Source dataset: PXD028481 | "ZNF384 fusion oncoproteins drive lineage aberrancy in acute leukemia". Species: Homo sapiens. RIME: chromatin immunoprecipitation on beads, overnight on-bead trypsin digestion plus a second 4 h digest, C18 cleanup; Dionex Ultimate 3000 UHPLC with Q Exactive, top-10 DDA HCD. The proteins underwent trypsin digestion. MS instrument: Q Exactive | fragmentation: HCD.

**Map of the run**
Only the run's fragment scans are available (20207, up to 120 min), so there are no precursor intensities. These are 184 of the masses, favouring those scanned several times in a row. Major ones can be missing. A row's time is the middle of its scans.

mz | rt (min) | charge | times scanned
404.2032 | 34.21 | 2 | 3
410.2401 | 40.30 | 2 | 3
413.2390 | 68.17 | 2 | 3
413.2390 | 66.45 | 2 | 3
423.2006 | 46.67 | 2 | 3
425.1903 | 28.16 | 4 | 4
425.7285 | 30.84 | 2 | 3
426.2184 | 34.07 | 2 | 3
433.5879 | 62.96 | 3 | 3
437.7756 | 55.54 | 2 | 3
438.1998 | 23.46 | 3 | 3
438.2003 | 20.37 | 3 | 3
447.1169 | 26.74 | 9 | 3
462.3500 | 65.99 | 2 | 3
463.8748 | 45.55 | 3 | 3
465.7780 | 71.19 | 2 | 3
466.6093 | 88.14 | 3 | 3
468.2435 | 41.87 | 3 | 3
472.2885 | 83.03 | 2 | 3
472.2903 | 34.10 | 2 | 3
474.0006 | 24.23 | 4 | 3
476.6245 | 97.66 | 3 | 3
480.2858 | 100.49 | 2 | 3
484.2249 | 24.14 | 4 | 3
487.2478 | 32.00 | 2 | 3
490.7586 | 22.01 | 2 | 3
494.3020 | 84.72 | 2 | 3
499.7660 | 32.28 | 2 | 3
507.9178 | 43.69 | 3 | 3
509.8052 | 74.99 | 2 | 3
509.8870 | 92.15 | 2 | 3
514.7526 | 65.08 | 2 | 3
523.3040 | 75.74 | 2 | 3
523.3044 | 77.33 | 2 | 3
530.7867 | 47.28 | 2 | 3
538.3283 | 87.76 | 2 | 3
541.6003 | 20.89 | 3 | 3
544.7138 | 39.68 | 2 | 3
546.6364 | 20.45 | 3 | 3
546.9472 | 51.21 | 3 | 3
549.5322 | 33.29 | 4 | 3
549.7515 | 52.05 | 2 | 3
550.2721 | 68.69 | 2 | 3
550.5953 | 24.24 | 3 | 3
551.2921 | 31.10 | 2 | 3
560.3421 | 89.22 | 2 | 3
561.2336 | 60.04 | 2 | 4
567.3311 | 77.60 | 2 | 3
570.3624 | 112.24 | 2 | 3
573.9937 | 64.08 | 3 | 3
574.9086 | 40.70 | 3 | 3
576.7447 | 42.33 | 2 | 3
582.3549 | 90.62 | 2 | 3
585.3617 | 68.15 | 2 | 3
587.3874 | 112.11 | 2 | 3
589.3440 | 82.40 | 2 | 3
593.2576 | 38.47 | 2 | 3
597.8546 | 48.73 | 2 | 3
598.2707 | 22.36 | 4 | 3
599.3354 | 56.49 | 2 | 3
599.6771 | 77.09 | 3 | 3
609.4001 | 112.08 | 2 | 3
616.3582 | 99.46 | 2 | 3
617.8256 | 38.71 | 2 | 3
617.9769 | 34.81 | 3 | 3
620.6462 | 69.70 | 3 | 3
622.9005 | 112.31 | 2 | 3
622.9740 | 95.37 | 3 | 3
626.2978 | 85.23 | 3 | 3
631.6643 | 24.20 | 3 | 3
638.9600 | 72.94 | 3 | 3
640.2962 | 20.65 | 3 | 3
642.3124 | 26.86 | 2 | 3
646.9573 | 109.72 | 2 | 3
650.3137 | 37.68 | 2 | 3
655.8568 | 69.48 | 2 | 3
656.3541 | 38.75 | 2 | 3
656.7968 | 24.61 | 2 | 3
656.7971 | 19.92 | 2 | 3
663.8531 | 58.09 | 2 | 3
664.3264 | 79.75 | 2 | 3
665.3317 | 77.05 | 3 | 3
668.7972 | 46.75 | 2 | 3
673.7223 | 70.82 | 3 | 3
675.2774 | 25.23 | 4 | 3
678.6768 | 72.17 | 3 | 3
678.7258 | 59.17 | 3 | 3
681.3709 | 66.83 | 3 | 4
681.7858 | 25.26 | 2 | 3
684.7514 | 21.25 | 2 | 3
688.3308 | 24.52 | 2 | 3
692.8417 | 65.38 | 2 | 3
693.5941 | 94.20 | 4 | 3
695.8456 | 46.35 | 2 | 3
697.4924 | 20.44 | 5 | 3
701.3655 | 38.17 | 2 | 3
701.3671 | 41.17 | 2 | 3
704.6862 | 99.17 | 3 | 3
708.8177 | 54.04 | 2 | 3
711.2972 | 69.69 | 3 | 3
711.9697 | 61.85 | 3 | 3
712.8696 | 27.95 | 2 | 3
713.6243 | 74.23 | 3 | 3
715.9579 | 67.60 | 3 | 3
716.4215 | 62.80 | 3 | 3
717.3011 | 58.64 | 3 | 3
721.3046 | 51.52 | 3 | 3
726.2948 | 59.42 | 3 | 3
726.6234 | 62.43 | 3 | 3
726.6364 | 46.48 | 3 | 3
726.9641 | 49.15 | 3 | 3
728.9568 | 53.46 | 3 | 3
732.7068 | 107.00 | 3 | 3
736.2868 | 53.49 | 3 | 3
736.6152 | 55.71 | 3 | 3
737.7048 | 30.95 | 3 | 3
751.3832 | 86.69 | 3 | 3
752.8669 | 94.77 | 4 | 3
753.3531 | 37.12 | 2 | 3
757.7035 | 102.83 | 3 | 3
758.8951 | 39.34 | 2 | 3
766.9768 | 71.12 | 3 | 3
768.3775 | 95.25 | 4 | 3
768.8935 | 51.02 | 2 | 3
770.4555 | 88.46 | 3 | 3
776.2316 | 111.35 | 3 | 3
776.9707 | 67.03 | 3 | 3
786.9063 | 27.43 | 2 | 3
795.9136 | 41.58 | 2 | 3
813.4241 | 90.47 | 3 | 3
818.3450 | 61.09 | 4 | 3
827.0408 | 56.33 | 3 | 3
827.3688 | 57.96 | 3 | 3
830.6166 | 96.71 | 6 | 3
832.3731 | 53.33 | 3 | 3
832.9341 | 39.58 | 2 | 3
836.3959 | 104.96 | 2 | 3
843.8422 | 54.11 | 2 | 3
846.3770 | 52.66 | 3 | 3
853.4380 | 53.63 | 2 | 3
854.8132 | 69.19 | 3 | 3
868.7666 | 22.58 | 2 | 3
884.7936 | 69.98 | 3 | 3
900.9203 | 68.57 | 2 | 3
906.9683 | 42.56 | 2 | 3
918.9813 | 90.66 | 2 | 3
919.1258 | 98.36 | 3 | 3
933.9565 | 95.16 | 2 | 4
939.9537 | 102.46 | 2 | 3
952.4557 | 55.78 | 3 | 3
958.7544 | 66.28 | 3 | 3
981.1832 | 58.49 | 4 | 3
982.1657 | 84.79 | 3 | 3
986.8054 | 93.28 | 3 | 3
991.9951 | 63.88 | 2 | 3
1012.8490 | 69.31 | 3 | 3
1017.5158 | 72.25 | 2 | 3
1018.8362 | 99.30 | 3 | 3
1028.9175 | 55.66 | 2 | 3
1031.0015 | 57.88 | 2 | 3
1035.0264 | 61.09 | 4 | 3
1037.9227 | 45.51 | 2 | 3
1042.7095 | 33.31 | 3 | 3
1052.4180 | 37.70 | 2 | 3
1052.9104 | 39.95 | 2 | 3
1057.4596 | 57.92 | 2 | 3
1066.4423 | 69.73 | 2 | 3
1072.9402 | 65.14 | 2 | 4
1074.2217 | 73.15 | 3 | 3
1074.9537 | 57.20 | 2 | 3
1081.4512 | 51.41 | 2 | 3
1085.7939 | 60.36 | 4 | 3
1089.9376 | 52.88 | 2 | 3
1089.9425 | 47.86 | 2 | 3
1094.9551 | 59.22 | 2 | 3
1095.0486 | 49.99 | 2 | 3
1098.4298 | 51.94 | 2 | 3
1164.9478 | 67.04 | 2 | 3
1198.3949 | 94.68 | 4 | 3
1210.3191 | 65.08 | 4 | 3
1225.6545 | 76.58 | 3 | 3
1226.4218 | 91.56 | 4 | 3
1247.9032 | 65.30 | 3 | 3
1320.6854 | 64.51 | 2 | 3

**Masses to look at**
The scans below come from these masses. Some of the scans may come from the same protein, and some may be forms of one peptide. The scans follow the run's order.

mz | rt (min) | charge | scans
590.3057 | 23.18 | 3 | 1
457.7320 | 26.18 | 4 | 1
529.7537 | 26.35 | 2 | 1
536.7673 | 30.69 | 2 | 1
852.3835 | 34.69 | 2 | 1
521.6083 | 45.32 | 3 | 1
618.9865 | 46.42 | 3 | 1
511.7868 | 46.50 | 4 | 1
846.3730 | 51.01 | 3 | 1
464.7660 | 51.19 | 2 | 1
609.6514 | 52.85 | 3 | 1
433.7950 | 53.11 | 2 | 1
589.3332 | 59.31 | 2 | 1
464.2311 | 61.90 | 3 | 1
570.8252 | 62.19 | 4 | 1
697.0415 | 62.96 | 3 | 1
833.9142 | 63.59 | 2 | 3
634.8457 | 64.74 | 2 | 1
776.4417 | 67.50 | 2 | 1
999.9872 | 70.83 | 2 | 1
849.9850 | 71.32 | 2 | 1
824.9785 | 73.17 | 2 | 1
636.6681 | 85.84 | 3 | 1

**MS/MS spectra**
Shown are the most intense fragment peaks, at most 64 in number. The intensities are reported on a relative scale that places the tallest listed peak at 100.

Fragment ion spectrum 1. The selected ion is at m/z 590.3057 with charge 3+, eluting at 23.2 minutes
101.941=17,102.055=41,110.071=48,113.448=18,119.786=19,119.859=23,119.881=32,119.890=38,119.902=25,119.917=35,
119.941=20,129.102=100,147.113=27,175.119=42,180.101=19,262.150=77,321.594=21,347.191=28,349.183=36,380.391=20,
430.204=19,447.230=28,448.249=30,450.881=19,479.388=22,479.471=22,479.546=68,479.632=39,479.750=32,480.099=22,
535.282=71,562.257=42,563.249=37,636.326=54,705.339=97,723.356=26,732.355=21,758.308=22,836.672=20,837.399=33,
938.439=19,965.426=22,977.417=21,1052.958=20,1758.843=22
Top candidate: KVLGSSTSATNSTSVSSR, probability 99%
Identified fragments: 705.339 [y7-H2O], 262.150 [y2], 535.282 [y5], 636.326 [y6], 175.119 [y1], 349.183 [y3], 837.399 [y8], 448.249 [y4], 723.356 [y7], 938.439 [y9]

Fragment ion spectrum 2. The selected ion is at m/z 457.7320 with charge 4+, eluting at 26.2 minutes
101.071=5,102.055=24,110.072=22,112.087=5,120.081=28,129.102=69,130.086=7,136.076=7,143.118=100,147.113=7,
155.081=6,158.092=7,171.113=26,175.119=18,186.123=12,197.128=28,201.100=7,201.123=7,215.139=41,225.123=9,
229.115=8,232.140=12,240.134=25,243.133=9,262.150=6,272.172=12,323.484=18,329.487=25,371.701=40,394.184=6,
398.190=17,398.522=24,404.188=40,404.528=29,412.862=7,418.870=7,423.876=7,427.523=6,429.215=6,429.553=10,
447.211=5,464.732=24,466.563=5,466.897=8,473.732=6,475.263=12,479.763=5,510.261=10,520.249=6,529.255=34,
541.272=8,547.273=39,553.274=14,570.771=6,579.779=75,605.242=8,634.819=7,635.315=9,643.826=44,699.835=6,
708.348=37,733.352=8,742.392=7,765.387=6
Top candidate: AVELEKTEADNAERPR, probability 90%
Identified fragments: 143.118 [a2], 579.779 [y10++], 643.826 [y11++], 215.139 [internal-EL-CO], 371.701 [y6++], 708.348 [y12++], 529.255 [y9++], 171.113 [b2], 102.055 [immonium E], 464.732 [y8++], 175.119 [y1], 553.274 [y14+++], 272.172 [y2], 510.261 [y13+++], 429.553 [y11+++], 225.123 [internal-EL-H2O], 243.133 [internal-EL], 635.315 [y11-NH3++], 634.819 [y11-H2O++], 742.392 [y6], 158.092 [y1-NH3], 570.771 [y10-H2O++], 699.835 [y12-NH3++], 429.215 [y7++], 520.249 [y9-H2O++], 112.087 [immonium R-NH3]

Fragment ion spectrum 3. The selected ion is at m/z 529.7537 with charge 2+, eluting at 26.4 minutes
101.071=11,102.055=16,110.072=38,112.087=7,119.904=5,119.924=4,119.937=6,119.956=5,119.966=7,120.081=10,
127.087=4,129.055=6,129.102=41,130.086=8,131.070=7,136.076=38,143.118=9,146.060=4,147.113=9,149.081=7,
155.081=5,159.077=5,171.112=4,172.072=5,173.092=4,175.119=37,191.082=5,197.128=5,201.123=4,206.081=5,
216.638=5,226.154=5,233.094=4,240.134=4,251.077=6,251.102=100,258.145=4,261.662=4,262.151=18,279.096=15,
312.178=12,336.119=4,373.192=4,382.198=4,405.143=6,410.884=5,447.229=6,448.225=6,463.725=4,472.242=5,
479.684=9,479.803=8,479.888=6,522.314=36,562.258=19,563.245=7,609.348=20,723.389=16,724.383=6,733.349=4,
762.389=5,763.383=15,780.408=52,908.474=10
Top candidate: DYGNSPLHR, probability 99%
Identified fragments: 251.102 [a2], 780.408 [y7], 136.076 [immonium Y], 110.072 [immonium H], 175.119 [y1], 522.314 [y4], 609.348 [y5], 723.389 [y6], 279.096 [b2], 763.383 [y7-NH3], 312.178 [y2], 112.087 [immonium R-NH3], 472.242 [y8++], 172.072 [internal-GN], 382.198 [y7-NH3++], 261.662 [y4++], 463.725 [y8-NH3++], 336.119 [b3]

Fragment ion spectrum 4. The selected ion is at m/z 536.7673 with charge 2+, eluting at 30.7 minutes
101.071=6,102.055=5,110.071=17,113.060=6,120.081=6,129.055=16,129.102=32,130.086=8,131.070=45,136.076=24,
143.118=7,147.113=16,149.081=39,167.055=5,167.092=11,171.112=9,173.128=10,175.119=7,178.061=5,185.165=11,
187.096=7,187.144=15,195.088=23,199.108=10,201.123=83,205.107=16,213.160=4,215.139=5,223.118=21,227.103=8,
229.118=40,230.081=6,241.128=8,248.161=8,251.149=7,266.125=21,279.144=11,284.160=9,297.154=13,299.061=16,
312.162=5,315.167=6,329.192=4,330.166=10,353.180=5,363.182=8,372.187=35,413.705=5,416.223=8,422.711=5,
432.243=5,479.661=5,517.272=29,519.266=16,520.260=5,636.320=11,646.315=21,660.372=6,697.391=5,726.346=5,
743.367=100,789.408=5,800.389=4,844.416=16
Top candidate: DLTPETSGPR, probability 99%
Identified fragments: 743.367 [y7], 201.123 [a2], 229.118 [b2], 372.187 [y7++], 517.272 [y5], 646.315 [y6], 844.416 [y8], 187.144 [internal-LT-CO], 199.108 [internal-TP], 330.166 [b3], 171.112 [internal-TP-CO], 416.223 [y4], 363.182 [y7-H2O++], 227.103 [internal-PE], 175.119 [y1], 102.055 [immonium E], 215.139 [internal-LT], 413.705 [y8-H2O++], 726.346 [y7-NH3], 422.711 [y8++], 329.192 [y3]

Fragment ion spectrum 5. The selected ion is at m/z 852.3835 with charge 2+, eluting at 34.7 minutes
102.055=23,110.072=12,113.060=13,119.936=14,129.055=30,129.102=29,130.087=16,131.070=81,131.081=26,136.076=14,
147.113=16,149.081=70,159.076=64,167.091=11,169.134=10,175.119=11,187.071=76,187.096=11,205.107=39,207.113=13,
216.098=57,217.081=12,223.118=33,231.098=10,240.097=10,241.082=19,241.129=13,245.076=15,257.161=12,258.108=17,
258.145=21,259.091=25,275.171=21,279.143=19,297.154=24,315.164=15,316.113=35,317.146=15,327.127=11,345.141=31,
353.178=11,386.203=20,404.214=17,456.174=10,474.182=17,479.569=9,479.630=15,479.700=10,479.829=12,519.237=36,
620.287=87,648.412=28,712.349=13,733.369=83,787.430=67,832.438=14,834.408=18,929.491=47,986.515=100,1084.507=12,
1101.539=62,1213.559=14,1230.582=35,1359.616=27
Top candidate: SAGEEEDGPVLTDEQK, probability 99%
Identified fragments: 986.515 [y9], 620.287 [y5], 733.369 [y6], 187.071 [internal-GE], 159.076 [b2], 1101.539 [y10], 216.098 [b3], 929.491 [y8], 519.237 [y4], 1230.582 [y11], 316.113 [internal-GEE], 345.141 [b4], 129.102 [y1-H2O], 1359.616 [y12], 131.081 [a2], 259.091 [internal-EE], 102.055 [immonium E], 258.145 [y2-NH3], 275.171 [y2], 386.203 [y3-H2O], 241.082 [internal-EE-H2O], 474.182 [b5], 404.214 [y3], 258.108 [internal-EQ], 130.087 [y1-NH3], 147.113 [y1], 317.146 [a4], 245.076 [internal-ED], 832.438 [y7], 1213.559 [y11-NH3], 257.161 [y2-H2O], 217.081 [internal-TD], 1084.507 [y10-NH3], 327.127 [b4-H2O], 456.174 [b5-H2O], 231.098 [internal-EE-CO], 240.097 [internal-EQ-H2O]

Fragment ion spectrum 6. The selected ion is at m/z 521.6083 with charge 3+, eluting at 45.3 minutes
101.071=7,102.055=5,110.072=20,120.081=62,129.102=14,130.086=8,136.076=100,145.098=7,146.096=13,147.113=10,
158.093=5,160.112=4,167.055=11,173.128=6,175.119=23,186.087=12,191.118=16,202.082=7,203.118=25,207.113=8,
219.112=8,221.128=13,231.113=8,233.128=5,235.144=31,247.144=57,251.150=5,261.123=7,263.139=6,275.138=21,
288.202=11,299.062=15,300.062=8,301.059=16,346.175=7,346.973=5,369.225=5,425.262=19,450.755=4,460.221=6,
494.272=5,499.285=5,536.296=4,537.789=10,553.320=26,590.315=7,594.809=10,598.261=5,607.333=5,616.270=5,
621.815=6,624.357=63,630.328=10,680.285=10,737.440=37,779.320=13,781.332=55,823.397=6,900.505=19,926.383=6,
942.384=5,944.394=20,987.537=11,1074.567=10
Top candidate: AFNSRSYLIAHQR, probability 80%; alternatively AFNSRSYLAIHQR, probability 5%
These differ by one swap of neighbours.
Identified fragments under the best match: 136.076 [immonium Y], 624.357 [y5], 120.081 [immonium F], 737.440 [y6], 175.119 [y1], 110.072 [immonium H], 900.505 [y7], 191.118 [a2], 987.537 [y8], 219.112 [b2], 101.071 [immonium Q], 607.333 [y5-NH3], 158.093 [y1-NH3], 494.272 [y8++], 369.225 [y6++], 450.755 [y7++]

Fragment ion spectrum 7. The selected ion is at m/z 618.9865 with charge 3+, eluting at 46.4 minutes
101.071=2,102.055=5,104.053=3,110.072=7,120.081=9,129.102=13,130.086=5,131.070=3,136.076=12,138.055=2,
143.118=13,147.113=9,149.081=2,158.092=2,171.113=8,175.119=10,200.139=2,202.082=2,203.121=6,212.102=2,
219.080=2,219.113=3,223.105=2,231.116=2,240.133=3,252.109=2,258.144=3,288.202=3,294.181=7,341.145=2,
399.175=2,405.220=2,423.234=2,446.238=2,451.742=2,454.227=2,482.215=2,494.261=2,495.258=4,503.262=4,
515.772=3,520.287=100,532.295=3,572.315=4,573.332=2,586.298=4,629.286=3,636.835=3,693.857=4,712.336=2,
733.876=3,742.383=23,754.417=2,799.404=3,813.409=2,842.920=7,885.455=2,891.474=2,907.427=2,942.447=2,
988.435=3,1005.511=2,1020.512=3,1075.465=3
Top candidate: GLSNPNELQAAIDSNRR, probability 99%
Identified fragments: 742.383 [y13++], 143.118 [a2], 175.119 [y1], 171.113 [b2], 842.920 [y15++], 102.055 [immonium E], 693.857 [y12++], 572.315 [y10++], 799.404 [y14++], 636.835 [y11++], 258.144 [b3], 733.876 [y13-NH3++], 532.295 [y4], 240.133 [b3-H2O], 515.772 [y9++], 341.145 [internal-PNE], 454.227 [internal-PNEL], 101.071 [immonium Q], 885.455 [y8-NH3], 158.092 [y1-NH3], 451.742 [y8++]

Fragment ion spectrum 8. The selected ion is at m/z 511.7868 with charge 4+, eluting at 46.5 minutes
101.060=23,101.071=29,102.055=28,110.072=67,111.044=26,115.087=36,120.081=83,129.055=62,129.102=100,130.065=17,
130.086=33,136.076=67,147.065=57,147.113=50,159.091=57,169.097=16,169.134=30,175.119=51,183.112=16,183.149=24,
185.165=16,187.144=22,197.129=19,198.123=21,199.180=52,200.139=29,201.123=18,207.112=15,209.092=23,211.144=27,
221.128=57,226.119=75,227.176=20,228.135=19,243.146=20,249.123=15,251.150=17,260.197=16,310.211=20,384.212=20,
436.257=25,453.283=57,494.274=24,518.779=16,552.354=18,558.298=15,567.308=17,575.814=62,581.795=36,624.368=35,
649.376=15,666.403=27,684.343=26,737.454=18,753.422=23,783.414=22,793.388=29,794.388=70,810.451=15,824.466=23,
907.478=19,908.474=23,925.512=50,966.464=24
Top candidate: NKPIVNIDPQTAELNHLK, probability 99%
Identified fragments: 129.102 [y1-H2O], 226.119 [b2-NH3], 110.072 [immonium H], 575.814 [y10++], 453.283 [b4], 925.512 [y8], 147.113 [y1], 130.086 [y1-NH3], 101.071 [immonium Q], 102.055 [immonium E], 436.257 [b4-NH3], 494.274 [y4-NH3], 824.466 [y7], 753.422 [y6], 908.474 [y8-NH3], 243.146 [b2], 310.211 [internal-PIV], 384.212 [y10+++], 552.354 [b5], 567.308 [y10-NH3++], 518.779 [y9-NH3++], 260.197 [y2], 649.376 [b6-NH3]

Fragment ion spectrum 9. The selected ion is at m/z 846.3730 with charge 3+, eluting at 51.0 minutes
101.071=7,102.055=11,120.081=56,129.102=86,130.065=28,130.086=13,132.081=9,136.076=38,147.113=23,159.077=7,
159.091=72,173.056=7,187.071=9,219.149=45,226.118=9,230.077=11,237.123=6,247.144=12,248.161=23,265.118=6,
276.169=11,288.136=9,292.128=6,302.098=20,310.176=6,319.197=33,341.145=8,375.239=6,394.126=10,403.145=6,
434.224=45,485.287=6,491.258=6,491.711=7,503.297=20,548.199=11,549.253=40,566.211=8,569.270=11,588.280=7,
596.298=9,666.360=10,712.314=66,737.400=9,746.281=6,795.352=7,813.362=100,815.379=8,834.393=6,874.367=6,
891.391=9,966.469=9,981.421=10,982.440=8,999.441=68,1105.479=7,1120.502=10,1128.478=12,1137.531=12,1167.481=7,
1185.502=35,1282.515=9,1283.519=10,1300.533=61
Top candidate: no confident match
A peptide near this m/z would explain some peaks: VFKQYANDNGVDGEWTYDDATK (3+, m/z 846.05): 147.113 [y1], 247.144 [b2], 248.161 [y2], 319.197 [y3], 375.239 [b3], 434.224 [y4], 503.297 [b4], 549.253 [y5], 666.360 [b5], 712.314 [y6], 737.400 [b6], 813.362 [y7], 966.469 [b8], 999.441 [y8], 1128.478 [y9], 1137.531 [b10], 1185.502 [y10], 1300.533 [y11]

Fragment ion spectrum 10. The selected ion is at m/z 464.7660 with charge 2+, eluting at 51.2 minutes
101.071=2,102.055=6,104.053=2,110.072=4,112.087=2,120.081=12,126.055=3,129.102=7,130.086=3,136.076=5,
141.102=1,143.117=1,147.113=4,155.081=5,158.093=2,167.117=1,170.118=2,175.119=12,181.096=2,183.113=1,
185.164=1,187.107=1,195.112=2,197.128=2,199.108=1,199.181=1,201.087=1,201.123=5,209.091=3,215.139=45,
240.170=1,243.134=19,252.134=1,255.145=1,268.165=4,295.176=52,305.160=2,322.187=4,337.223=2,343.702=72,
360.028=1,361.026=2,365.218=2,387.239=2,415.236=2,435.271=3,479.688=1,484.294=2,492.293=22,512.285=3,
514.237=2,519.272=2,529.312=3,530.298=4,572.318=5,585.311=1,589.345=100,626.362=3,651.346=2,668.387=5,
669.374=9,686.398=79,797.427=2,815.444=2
Top candidate: IEPPGLFR, probability 99%
Identified fragments: 589.345 [y5], 686.398 [y6], 343.702 [y6++], 295.176 [y5++], 215.139 [a2], 492.293 [y4], 243.134 [b2], 175.119 [y1], 120.081 [immonium F], 669.374 [y6-NH3], 102.055 [immonium E], 572.318 [y5-NH3], 155.081 [internal-PG], 268.165 [internal-PGL], 322.187 [y2], 435.271 [y3], 512.285 [internal-PPGLF], 815.444 [y7], 305.160 [y2-NH3], 365.218 [internal-PPGL], 797.427 [y7-H2O], 415.236 [internal-PGLF], 158.093 [y1-NH3], 195.112 [internal-PP], 112.087 [immonium R-NH3], 167.117 [internal-PP-CO], 252.134 [internal-PPG]

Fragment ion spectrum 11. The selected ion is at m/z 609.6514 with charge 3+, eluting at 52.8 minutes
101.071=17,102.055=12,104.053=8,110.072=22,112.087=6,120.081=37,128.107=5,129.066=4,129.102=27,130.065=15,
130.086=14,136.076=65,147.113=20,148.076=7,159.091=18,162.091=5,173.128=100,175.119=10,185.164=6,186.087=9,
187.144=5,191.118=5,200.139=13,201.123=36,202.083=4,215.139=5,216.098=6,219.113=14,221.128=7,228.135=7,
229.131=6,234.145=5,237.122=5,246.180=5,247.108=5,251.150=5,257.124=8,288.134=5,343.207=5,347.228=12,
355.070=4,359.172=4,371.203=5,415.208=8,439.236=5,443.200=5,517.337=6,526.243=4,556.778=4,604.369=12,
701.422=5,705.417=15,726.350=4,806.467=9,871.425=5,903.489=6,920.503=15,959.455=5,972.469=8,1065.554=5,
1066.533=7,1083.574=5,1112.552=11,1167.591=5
Top candidate: TVAGGAWTYNTTSAVTVK, probability 99%
Identified fragments: 173.128 [a2], 136.076 [immonium Y], 201.123 [b2], 129.102 [y1-H2O], 147.113 [y1], 159.091 [immonium W], 101.071 [internal-AG-CO], 920.503 [y9], 705.417 [y7], 130.086 [y1-NH3], 604.369 [y6], 347.228 [y3], 806.467 [y8], 186.087 [internal-AGG], 257.124 [internal-AGGA], 228.135 [internal-VAG], 1066.533 [y10-NH3], 216.098 [internal-NT], 517.337 [y5], 903.489 [y9-NH3], 439.236 [b6-H2O], 1083.574 [y10], 215.139 [y4-NH3++], 1065.554 [y10-H2O], 1167.591 [y11-NH3], 288.134 [internal-WT], 246.180 [y2], 129.066 [internal-AG], 726.350 [b8-H2O], 359.172 [internal-AWT]

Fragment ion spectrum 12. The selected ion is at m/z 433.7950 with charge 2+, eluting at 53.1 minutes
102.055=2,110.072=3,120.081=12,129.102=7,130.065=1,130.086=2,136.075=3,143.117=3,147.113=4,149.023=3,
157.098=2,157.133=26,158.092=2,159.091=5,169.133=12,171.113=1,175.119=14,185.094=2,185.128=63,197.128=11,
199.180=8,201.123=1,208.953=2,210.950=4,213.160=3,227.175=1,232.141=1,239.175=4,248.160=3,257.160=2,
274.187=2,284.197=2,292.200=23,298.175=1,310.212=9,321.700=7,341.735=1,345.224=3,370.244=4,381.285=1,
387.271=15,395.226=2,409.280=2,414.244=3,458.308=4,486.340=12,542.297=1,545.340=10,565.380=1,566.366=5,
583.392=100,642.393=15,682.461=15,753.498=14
Top candidate: IAVPVLVR, probability 99%
Identified fragments: 583.392 [y5], 185.128 [b2], 157.133 [a2], 292.200 [y5++], 682.461 [y6], 387.271 [y3], 753.498 [y7], 175.119 [y1], 486.340 [y4], 169.133 [internal-VP-CO], 197.128 [internal-VP], 310.212 [internal-PVL], 566.366 [y5-NH3], 370.244 [y3-NH3], 143.117 [internal-AV-CO], 213.160 [internal-VL], 409.280 [internal-VPVL], 257.160 [y2-NH3], 274.187 [y2], 284.197 [b3], 158.092 [y1-NH3], 341.735 [y6++], 171.113 [internal-AV]

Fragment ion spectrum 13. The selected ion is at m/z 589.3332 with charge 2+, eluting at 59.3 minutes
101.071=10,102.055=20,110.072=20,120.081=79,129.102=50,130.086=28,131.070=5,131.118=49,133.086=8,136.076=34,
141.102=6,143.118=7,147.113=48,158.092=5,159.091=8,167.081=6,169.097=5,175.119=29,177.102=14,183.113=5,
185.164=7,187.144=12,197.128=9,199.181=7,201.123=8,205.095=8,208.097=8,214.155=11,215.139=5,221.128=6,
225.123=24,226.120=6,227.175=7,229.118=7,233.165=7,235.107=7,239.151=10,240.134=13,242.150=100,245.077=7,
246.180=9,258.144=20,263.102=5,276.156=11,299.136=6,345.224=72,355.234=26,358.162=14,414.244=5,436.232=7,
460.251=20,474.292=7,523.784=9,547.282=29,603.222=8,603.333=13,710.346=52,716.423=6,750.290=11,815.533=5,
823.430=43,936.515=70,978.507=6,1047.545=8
Top candidate: LQLLYSN(+0.98)GIR, probability 99%
Identified fragments: 242.150 [b2], 345.224 [y3], 936.515 [y8], 710.346 [y6], 823.430 [y7], 136.076 [immonium Y], 175.119 [y1], 547.282 [y5], 355.234 [b3], 225.123 [b2-NH3], 460.251 [y4], 214.155 [a2], 101.071 [immonium Q], 523.784 [y9-H2O++], 1047.545 [y9-NH3], 199.181 [internal-LL-CO], 227.175 [internal-LL], 158.092 [y1-NH3]

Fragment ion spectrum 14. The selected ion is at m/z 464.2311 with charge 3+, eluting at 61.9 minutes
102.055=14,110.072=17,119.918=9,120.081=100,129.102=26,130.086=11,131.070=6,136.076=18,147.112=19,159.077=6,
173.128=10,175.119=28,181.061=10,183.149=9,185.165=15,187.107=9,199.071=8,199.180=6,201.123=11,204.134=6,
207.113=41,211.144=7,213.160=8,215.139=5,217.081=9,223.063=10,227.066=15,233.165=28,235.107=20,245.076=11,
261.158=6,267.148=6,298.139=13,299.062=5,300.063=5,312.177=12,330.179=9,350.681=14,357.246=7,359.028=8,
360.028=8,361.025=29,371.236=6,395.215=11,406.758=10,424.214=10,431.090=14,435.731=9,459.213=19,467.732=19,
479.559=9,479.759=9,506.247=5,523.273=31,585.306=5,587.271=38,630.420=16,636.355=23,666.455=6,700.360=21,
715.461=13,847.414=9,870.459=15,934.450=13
Top candidate: EDVLSFIQM(+15.99)HR, probability 99%
Identified fragments: 120.081 [immonium F], 587.271 [y4], 523.273 [y4-CH4SO], 175.119 [y1], 636.355 [y5-CH4SO], 700.360 [y5], 467.732 [y7++], 459.213 [y3], 110.072 [immonium H], 227.066 [b2-H2O], 870.459 [y7-CH4SO], 102.055 [a1], 350.681 [y5++], 934.450 [y7], 312.177 [y2], 245.076 [b2], 395.215 [y3-CH4SO], 424.214 [y6++], 217.081 [a2], 435.731 [y7-CH4SO++], 847.414 [y6]

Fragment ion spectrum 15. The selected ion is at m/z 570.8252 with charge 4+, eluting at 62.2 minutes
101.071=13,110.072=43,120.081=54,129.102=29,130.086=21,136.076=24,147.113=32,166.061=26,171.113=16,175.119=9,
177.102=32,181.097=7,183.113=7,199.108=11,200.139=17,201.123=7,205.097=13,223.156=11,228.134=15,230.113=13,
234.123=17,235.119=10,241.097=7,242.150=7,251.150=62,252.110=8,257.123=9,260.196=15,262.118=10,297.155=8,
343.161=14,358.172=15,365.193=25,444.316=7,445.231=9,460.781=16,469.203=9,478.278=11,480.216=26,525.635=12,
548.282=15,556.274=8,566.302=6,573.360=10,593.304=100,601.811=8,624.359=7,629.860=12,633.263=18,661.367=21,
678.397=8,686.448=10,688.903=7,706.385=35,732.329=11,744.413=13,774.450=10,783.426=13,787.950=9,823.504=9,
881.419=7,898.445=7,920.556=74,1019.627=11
Top candidate: IHNIDIPTTQQVPHIEALLK, probability 99%
Identified fragments: 593.304 [b5], 920.556 [y8], 251.150 [b2], 110.072 [immonium H], 706.385 [b6], 147.113 [y1], 129.102 [y1-H2O], 480.216 [internal-HNID], 365.193 [b3], 661.367 [internal-PHIEAL], 130.086 [y1-NH3], 200.139 [internal-NI-CO], 171.113 [internal-PT-CO], 460.781 [y8++], 228.134 [internal-NI], 548.282 [internal-PHIEA], 260.196 [y2], 358.172 [internal-TQQ], 343.161 [internal-NID], 101.071 [immonium Q], 230.113 [internal-TQ], 629.860 [y11-NH3++], 525.635 [y14+++], 223.156 [a2], 478.278 [b4], 1019.627 [y9], 199.108 [internal-PT], 573.360 [y5], 235.119 [internal-PH], 686.448 [y6], 257.123 [internal-QQ], 823.504 [y7], 787.950 [y14++], 252.110 [internal-HN], 556.274 [internal-PTTQQ], 297.155 [b5++], 678.397 [a6], 444.316 [y4], 688.903 [y12++], 181.097 [internal-PT-H2O]

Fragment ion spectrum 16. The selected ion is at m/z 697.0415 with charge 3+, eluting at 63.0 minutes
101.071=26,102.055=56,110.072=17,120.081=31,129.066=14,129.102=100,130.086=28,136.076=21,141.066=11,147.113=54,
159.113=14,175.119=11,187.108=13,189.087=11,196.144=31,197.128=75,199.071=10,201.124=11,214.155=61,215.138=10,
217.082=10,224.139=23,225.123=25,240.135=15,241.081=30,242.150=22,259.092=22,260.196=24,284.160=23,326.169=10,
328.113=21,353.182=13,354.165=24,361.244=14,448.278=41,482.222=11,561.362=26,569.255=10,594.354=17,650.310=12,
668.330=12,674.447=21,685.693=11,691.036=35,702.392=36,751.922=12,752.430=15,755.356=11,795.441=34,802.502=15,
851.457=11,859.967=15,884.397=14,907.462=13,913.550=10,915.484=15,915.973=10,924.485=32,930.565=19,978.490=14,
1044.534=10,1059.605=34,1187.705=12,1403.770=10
Top candidate: QLEESVSEKEQQLLSTLK, probability 99%
Identified fragments: 129.102 [y1-H2O], 197.128 [internal-TL-H2O], 214.155 [a2], 102.055 [immonium E], 147.113 [y1], 448.278 [y4], 702.392 [y12++], 691.036 [precursor-H2O+++], 795.441 [y14++], 1059.605 [y9], 924.485 [y16++], 241.081 [internal-EE-H2O], 130.086 [y1-NH3], 101.071 [a1], 561.362 [y5], 225.123 [b2-NH3], 260.196 [y2], 354.165 [b3-NH3], 224.139 [b2-H2O], 259.092 [internal-EE], 242.150 [b2], 674.447 [y6], 930.565 [y8], 594.354 [y10++], 802.502 [y7], 915.484 [y16-H2O++], 859.967 [y15++], 752.430 [y13++ M+1], 361.244 [y3], 884.397 [b8-H2O], 159.113 [internal-SV-CO], 353.182 [b3-H2O], 187.108 [internal-SV], 1187.705 [y10], 668.330 [b6-H2O], 751.922 [y13++], 189.087 [internal-ST], 482.222 [b4-H2O], 201.124 [internal-LS], 851.457 [y15-NH3++], 755.356 [b7-H2O], 217.082 [internal-ES], 199.071 [internal-ES-H2O], 915.973 [y16-NH3++], 1403.770 [y12], 215.138 [internal-TL], 569.255 [b5-H2O]

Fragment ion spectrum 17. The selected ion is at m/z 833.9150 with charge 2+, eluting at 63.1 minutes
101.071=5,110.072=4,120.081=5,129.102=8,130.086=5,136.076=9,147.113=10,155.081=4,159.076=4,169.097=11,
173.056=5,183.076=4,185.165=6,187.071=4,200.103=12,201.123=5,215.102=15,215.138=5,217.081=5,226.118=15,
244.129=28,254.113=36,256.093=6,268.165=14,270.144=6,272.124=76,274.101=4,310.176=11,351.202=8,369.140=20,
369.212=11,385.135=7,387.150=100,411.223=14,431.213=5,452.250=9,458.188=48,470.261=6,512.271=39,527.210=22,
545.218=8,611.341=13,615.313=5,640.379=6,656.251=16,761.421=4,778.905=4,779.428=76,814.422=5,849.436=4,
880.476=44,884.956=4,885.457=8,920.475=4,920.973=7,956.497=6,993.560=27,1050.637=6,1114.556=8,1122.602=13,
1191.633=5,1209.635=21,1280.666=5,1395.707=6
Top candidate: unknown

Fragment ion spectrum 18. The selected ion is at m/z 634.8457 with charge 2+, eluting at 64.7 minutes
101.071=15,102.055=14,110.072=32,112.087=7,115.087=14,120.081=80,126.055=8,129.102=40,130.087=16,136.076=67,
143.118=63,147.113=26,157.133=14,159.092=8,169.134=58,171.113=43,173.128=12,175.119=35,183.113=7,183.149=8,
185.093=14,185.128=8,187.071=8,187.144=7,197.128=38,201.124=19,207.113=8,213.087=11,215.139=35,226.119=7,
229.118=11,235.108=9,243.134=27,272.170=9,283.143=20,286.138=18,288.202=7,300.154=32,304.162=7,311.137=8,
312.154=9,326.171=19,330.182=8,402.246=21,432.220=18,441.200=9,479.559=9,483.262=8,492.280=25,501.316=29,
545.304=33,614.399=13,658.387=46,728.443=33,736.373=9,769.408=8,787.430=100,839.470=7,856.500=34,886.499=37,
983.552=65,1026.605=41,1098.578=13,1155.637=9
Top candidate: GLDPVEILQER, probability 99%
Identified fragments: 787.430 [y6], 983.552 [y8], 143.118 [a2], 658.387 [y5], 171.113 [b2], 886.499 [y7], 175.119 [y1], 545.304 [y4], 492.280 [y8++], 326.171 [internal-LDP], 432.220 [y3], 286.138 [b3], 101.071 [immonium Q], 102.055 [immonium E], 1098.578 [y9], 441.200 [internal-DPVE], 312.154 [internal-DPV], 112.087 [immonium R-NH3], 304.162 [y2]

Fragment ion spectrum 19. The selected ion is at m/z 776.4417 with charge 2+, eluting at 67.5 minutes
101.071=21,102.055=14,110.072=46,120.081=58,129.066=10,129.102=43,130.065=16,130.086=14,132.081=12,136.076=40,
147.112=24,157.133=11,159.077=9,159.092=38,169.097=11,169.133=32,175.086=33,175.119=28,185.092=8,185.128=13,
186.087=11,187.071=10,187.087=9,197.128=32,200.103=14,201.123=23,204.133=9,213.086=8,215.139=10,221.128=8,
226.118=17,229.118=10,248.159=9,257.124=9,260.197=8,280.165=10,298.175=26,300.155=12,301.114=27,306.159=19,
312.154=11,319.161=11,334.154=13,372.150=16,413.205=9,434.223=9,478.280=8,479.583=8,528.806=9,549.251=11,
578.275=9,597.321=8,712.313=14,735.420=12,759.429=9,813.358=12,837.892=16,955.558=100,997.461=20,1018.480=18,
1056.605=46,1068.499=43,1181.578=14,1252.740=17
Top candidate: LADPVTPVETILQR, probability 90%
Identified fragments: 955.558 [y8], 1056.605 [y9], 175.119 [y1], 298.175 [internal-PVT], 101.071 [immonium Q], 1252.740 [y11], 102.055 [immonium E], 185.128 [b2], 300.155 [b3], 312.154 [internal-DPV], 157.133 [a2], 280.165 [internal-PVT-H2O], 413.205 [internal-DPVT], 759.429 [y6], 528.806 [y9++], 597.321 [b6], 478.280 [y8++]

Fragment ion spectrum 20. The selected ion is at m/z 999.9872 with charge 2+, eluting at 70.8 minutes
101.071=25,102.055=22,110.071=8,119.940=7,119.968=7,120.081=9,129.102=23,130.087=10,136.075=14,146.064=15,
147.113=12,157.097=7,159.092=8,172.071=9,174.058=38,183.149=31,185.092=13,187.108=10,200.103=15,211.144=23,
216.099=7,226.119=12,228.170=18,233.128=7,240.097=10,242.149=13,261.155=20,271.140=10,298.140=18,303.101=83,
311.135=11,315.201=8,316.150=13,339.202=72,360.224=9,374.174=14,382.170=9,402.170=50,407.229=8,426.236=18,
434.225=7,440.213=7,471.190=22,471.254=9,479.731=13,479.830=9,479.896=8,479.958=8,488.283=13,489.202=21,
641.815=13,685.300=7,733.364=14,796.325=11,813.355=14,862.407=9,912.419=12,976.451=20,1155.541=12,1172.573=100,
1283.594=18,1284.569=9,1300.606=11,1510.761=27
Top candidate: (+42.01)-MEVSPLQPVNENMQVNK, probability 99%
Identified fragments: 1172.573 [y10], 303.101 [b2], 339.202 [internal-PLQ], 402.170 [b3], 174.058 [b1], 183.149 [internal-PL-CO], 1510.761 [y13], 101.071 [immonium Q], 129.102 [y1-H2O], 211.144 [internal-PL], 102.055 [immonium E], 471.190 [b4-H2O], 489.202 [b4], 976.451 [y8], 261.155 [y2], 298.140 [internal-EVS-H2O], 426.236 [internal-SPLQ], 1283.594 [y11-NH3], 146.064 [a1], 733.364 [y6], 374.174 [a3], 316.150 [internal-EVS], 488.283 [y4], 641.815 [y11-H2O++], 242.149 [internal-LQ], 185.092 [internal-SP], 226.119 [internal-QP], 147.113 [y1], 1155.541 [y10-NH3], 187.108 [internal-VS], 130.087 [y1-NH3], 862.407 [y7], 471.254 [y4-NH3], 360.224 [y3], 440.213 [internal-PVNE], 157.097 [internal-SP-CO], 685.300 [internal-PVNENM]

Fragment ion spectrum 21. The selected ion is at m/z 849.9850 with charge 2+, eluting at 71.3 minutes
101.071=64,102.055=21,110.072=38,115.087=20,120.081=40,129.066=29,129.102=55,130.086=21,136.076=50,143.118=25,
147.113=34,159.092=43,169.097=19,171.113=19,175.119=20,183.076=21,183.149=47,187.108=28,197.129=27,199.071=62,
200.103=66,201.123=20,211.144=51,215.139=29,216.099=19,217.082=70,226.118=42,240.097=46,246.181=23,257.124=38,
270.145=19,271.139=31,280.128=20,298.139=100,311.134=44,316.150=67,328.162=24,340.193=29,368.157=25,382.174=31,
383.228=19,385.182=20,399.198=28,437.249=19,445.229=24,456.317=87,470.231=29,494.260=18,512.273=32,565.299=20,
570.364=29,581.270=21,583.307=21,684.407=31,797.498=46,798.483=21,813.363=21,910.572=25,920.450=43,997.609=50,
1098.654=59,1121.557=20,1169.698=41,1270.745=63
Top candidate: ESVLTATSILNNPIVK, probability 99%
Identified fragments: 298.139 [b3-H2O], 456.317 [y4], 217.082 [b2], 316.150 [b3], 1270.745 [y12], 199.071 [b2-H2O], 1098.654 [y10], 129.102 [y1-H2O], 997.609 [y9], 797.498 [y7], 1169.698 [y11], 147.113 [y1], 512.273 [b5-H2O], 684.407 [y6], 570.364 [y5], 910.572 [y8], 246.181 [y2], 102.055 [a1], 583.307 [b6-H2O], 130.086 [y1-NH3]

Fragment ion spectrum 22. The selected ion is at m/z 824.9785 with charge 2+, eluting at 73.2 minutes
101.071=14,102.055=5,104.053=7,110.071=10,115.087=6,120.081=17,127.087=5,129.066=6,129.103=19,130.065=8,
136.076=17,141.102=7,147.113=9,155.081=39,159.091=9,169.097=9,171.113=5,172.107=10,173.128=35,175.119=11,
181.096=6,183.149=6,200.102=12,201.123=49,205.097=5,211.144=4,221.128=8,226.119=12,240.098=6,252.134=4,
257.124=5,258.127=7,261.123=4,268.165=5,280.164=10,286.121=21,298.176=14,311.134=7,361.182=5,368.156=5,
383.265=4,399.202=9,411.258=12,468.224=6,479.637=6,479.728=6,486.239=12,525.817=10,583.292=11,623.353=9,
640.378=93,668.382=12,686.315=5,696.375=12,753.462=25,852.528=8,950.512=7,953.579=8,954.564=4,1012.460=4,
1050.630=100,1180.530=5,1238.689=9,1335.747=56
Top candidate: TVIPGMPTVIPPGLTR, probability 99%
Identified fragments: 1050.630 [y10], 640.378 [y6], 1335.747 [y13], 201.123 [b2], 155.081 [internal-PG], 173.128 [a2], 753.462 [y7], 286.121 [internal-PGM], 298.176 [internal-PTV], 668.382 [y13++], 696.375 [b7], 411.258 [b4], 583.292 [internal-PGMPTV], 175.119 [y1], 525.817 [y10++], 280.164 [internal-PTV-H2O], 1238.689 [y12], 623.353 [y6-NH3], 953.579 [y9], 852.528 [y8], 104.053 [immonium M], 183.149 [internal-IP-CO], 171.113 [internal-GL], 268.165 [internal-IPG], 127.087 [internal-PG-CO], 252.134 [internal-PPG], 211.144 [internal-IP], 383.265 [a4]

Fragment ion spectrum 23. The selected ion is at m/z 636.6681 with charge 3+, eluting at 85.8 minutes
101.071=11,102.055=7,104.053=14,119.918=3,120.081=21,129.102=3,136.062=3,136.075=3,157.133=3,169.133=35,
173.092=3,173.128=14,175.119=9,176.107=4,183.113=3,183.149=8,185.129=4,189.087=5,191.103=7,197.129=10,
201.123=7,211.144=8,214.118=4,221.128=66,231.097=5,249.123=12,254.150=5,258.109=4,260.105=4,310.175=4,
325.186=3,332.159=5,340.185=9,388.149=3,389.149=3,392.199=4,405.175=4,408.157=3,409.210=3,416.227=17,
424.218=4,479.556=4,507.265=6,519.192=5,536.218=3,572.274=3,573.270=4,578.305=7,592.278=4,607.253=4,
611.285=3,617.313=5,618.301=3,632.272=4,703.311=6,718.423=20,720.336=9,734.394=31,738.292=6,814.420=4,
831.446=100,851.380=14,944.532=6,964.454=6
Top candidate: LAMQEFMILPVGAANFR, probability 99%
Identified fragments: 831.446 [y8], 169.133 [internal-PV-CO], 734.394 [y7], 120.081 [immonium F], 416.227 [y8++], 104.053 [immonium M], 851.380 [b7], 101.071 [immonium Q], 197.129 [internal-PV], 720.336 [b6], 175.119 [y1], 183.149 [internal-LP-CO], 211.144 [internal-LP], 102.055 [immonium E], 578.305 [y5], 944.532 [y9], 507.265 [y4], 703.311 [b6-NH3], 254.150 [internal-PVG], 258.109 [internal-QE], 405.175 [internal-QEF], 260.105 [internal-MQ], 814.420 [y8-NH3], 185.129 [b2], 573.270 [b5], 392.199 [internal-FMI], 408.157 [internal-EFM], 157.133 [a2], 536.218 [internal-MQEF], 325.186 [internal-PVGA], 389.149 [internal-MQE], 618.301 [y6-NH3]

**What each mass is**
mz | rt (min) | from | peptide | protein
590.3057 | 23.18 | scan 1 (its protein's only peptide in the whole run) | KVLGSSTSATNSTSVSSR | PCLAF (rests on one peptide)
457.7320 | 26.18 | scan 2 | AVELEKTEADNAERPR | NKX2-5
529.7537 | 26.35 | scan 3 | DYGNSPLHR | PTBP1
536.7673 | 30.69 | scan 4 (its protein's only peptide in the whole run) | DLTPETSGPR | ZNF423 (rests on one peptide)
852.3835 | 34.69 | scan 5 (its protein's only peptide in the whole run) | SAGEEEDGPVLTDEQK | ARL6IP4 (rests on one peptide)
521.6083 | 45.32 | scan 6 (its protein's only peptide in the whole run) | AFNSRSYLIAHQR (uncertain) | ZNF267, if the peptide is right (rests on one peptide)
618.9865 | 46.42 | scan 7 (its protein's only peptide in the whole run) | GLSNPNELQAAIDSNRR | ARID3A (rests on one peptide)
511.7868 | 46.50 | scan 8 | NKPIVNIDPQTAELNHLK | KIF4A
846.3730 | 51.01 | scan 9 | unassigned | -
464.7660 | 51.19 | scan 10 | IEPPGLFR | TOP1 (or a close relative)
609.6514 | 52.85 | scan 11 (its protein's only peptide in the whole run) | TVAGGAWTYNTTSAVTVK | RPL37A (rests on one peptide)
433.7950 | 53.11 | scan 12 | IAVPVLVR | NKX2-5
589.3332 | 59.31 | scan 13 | LQLLYSN(+0.98)GIR | EBF1
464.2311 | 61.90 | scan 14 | EDVLSFIQM(+15.99)HR | CMTR1
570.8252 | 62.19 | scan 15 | IHNIDIPTTQQVPHIEALLK | SMCHD1
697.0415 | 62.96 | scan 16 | QLEESVSEKEQQLLSTLK | KIF4A
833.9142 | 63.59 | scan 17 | unassigned | -
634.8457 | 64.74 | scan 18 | GLDPVEILQER | SMARCA4 (or a close relative)
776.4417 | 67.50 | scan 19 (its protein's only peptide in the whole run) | LADPVTPVETILQR | GNL3L (rests on one peptide)
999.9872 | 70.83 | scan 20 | (+42.01)-MEVSPLQPVNENMQVNK | TOP2A
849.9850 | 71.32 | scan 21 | ESVLTATSILNNPIVK | ZNF326
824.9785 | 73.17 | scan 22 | TVIPGMPTVIPPGLTR | SF1
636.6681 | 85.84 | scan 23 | LAMQEFMILPVGAANFR | ENO1

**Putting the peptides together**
- Scans 2 and 12: 2 peptides of Homeobox protein Nkx-2.5 (NKX2-5, P52952). These scans cover residues 119-134 and 218-225 of its 324 residues.
- Scans 8 and 16: 2 peptides of Chromosome-associated kinesin KIF4A (KIF4A, O95239). These scans cover residues 338-355 and 947-964 of its 1232 residues.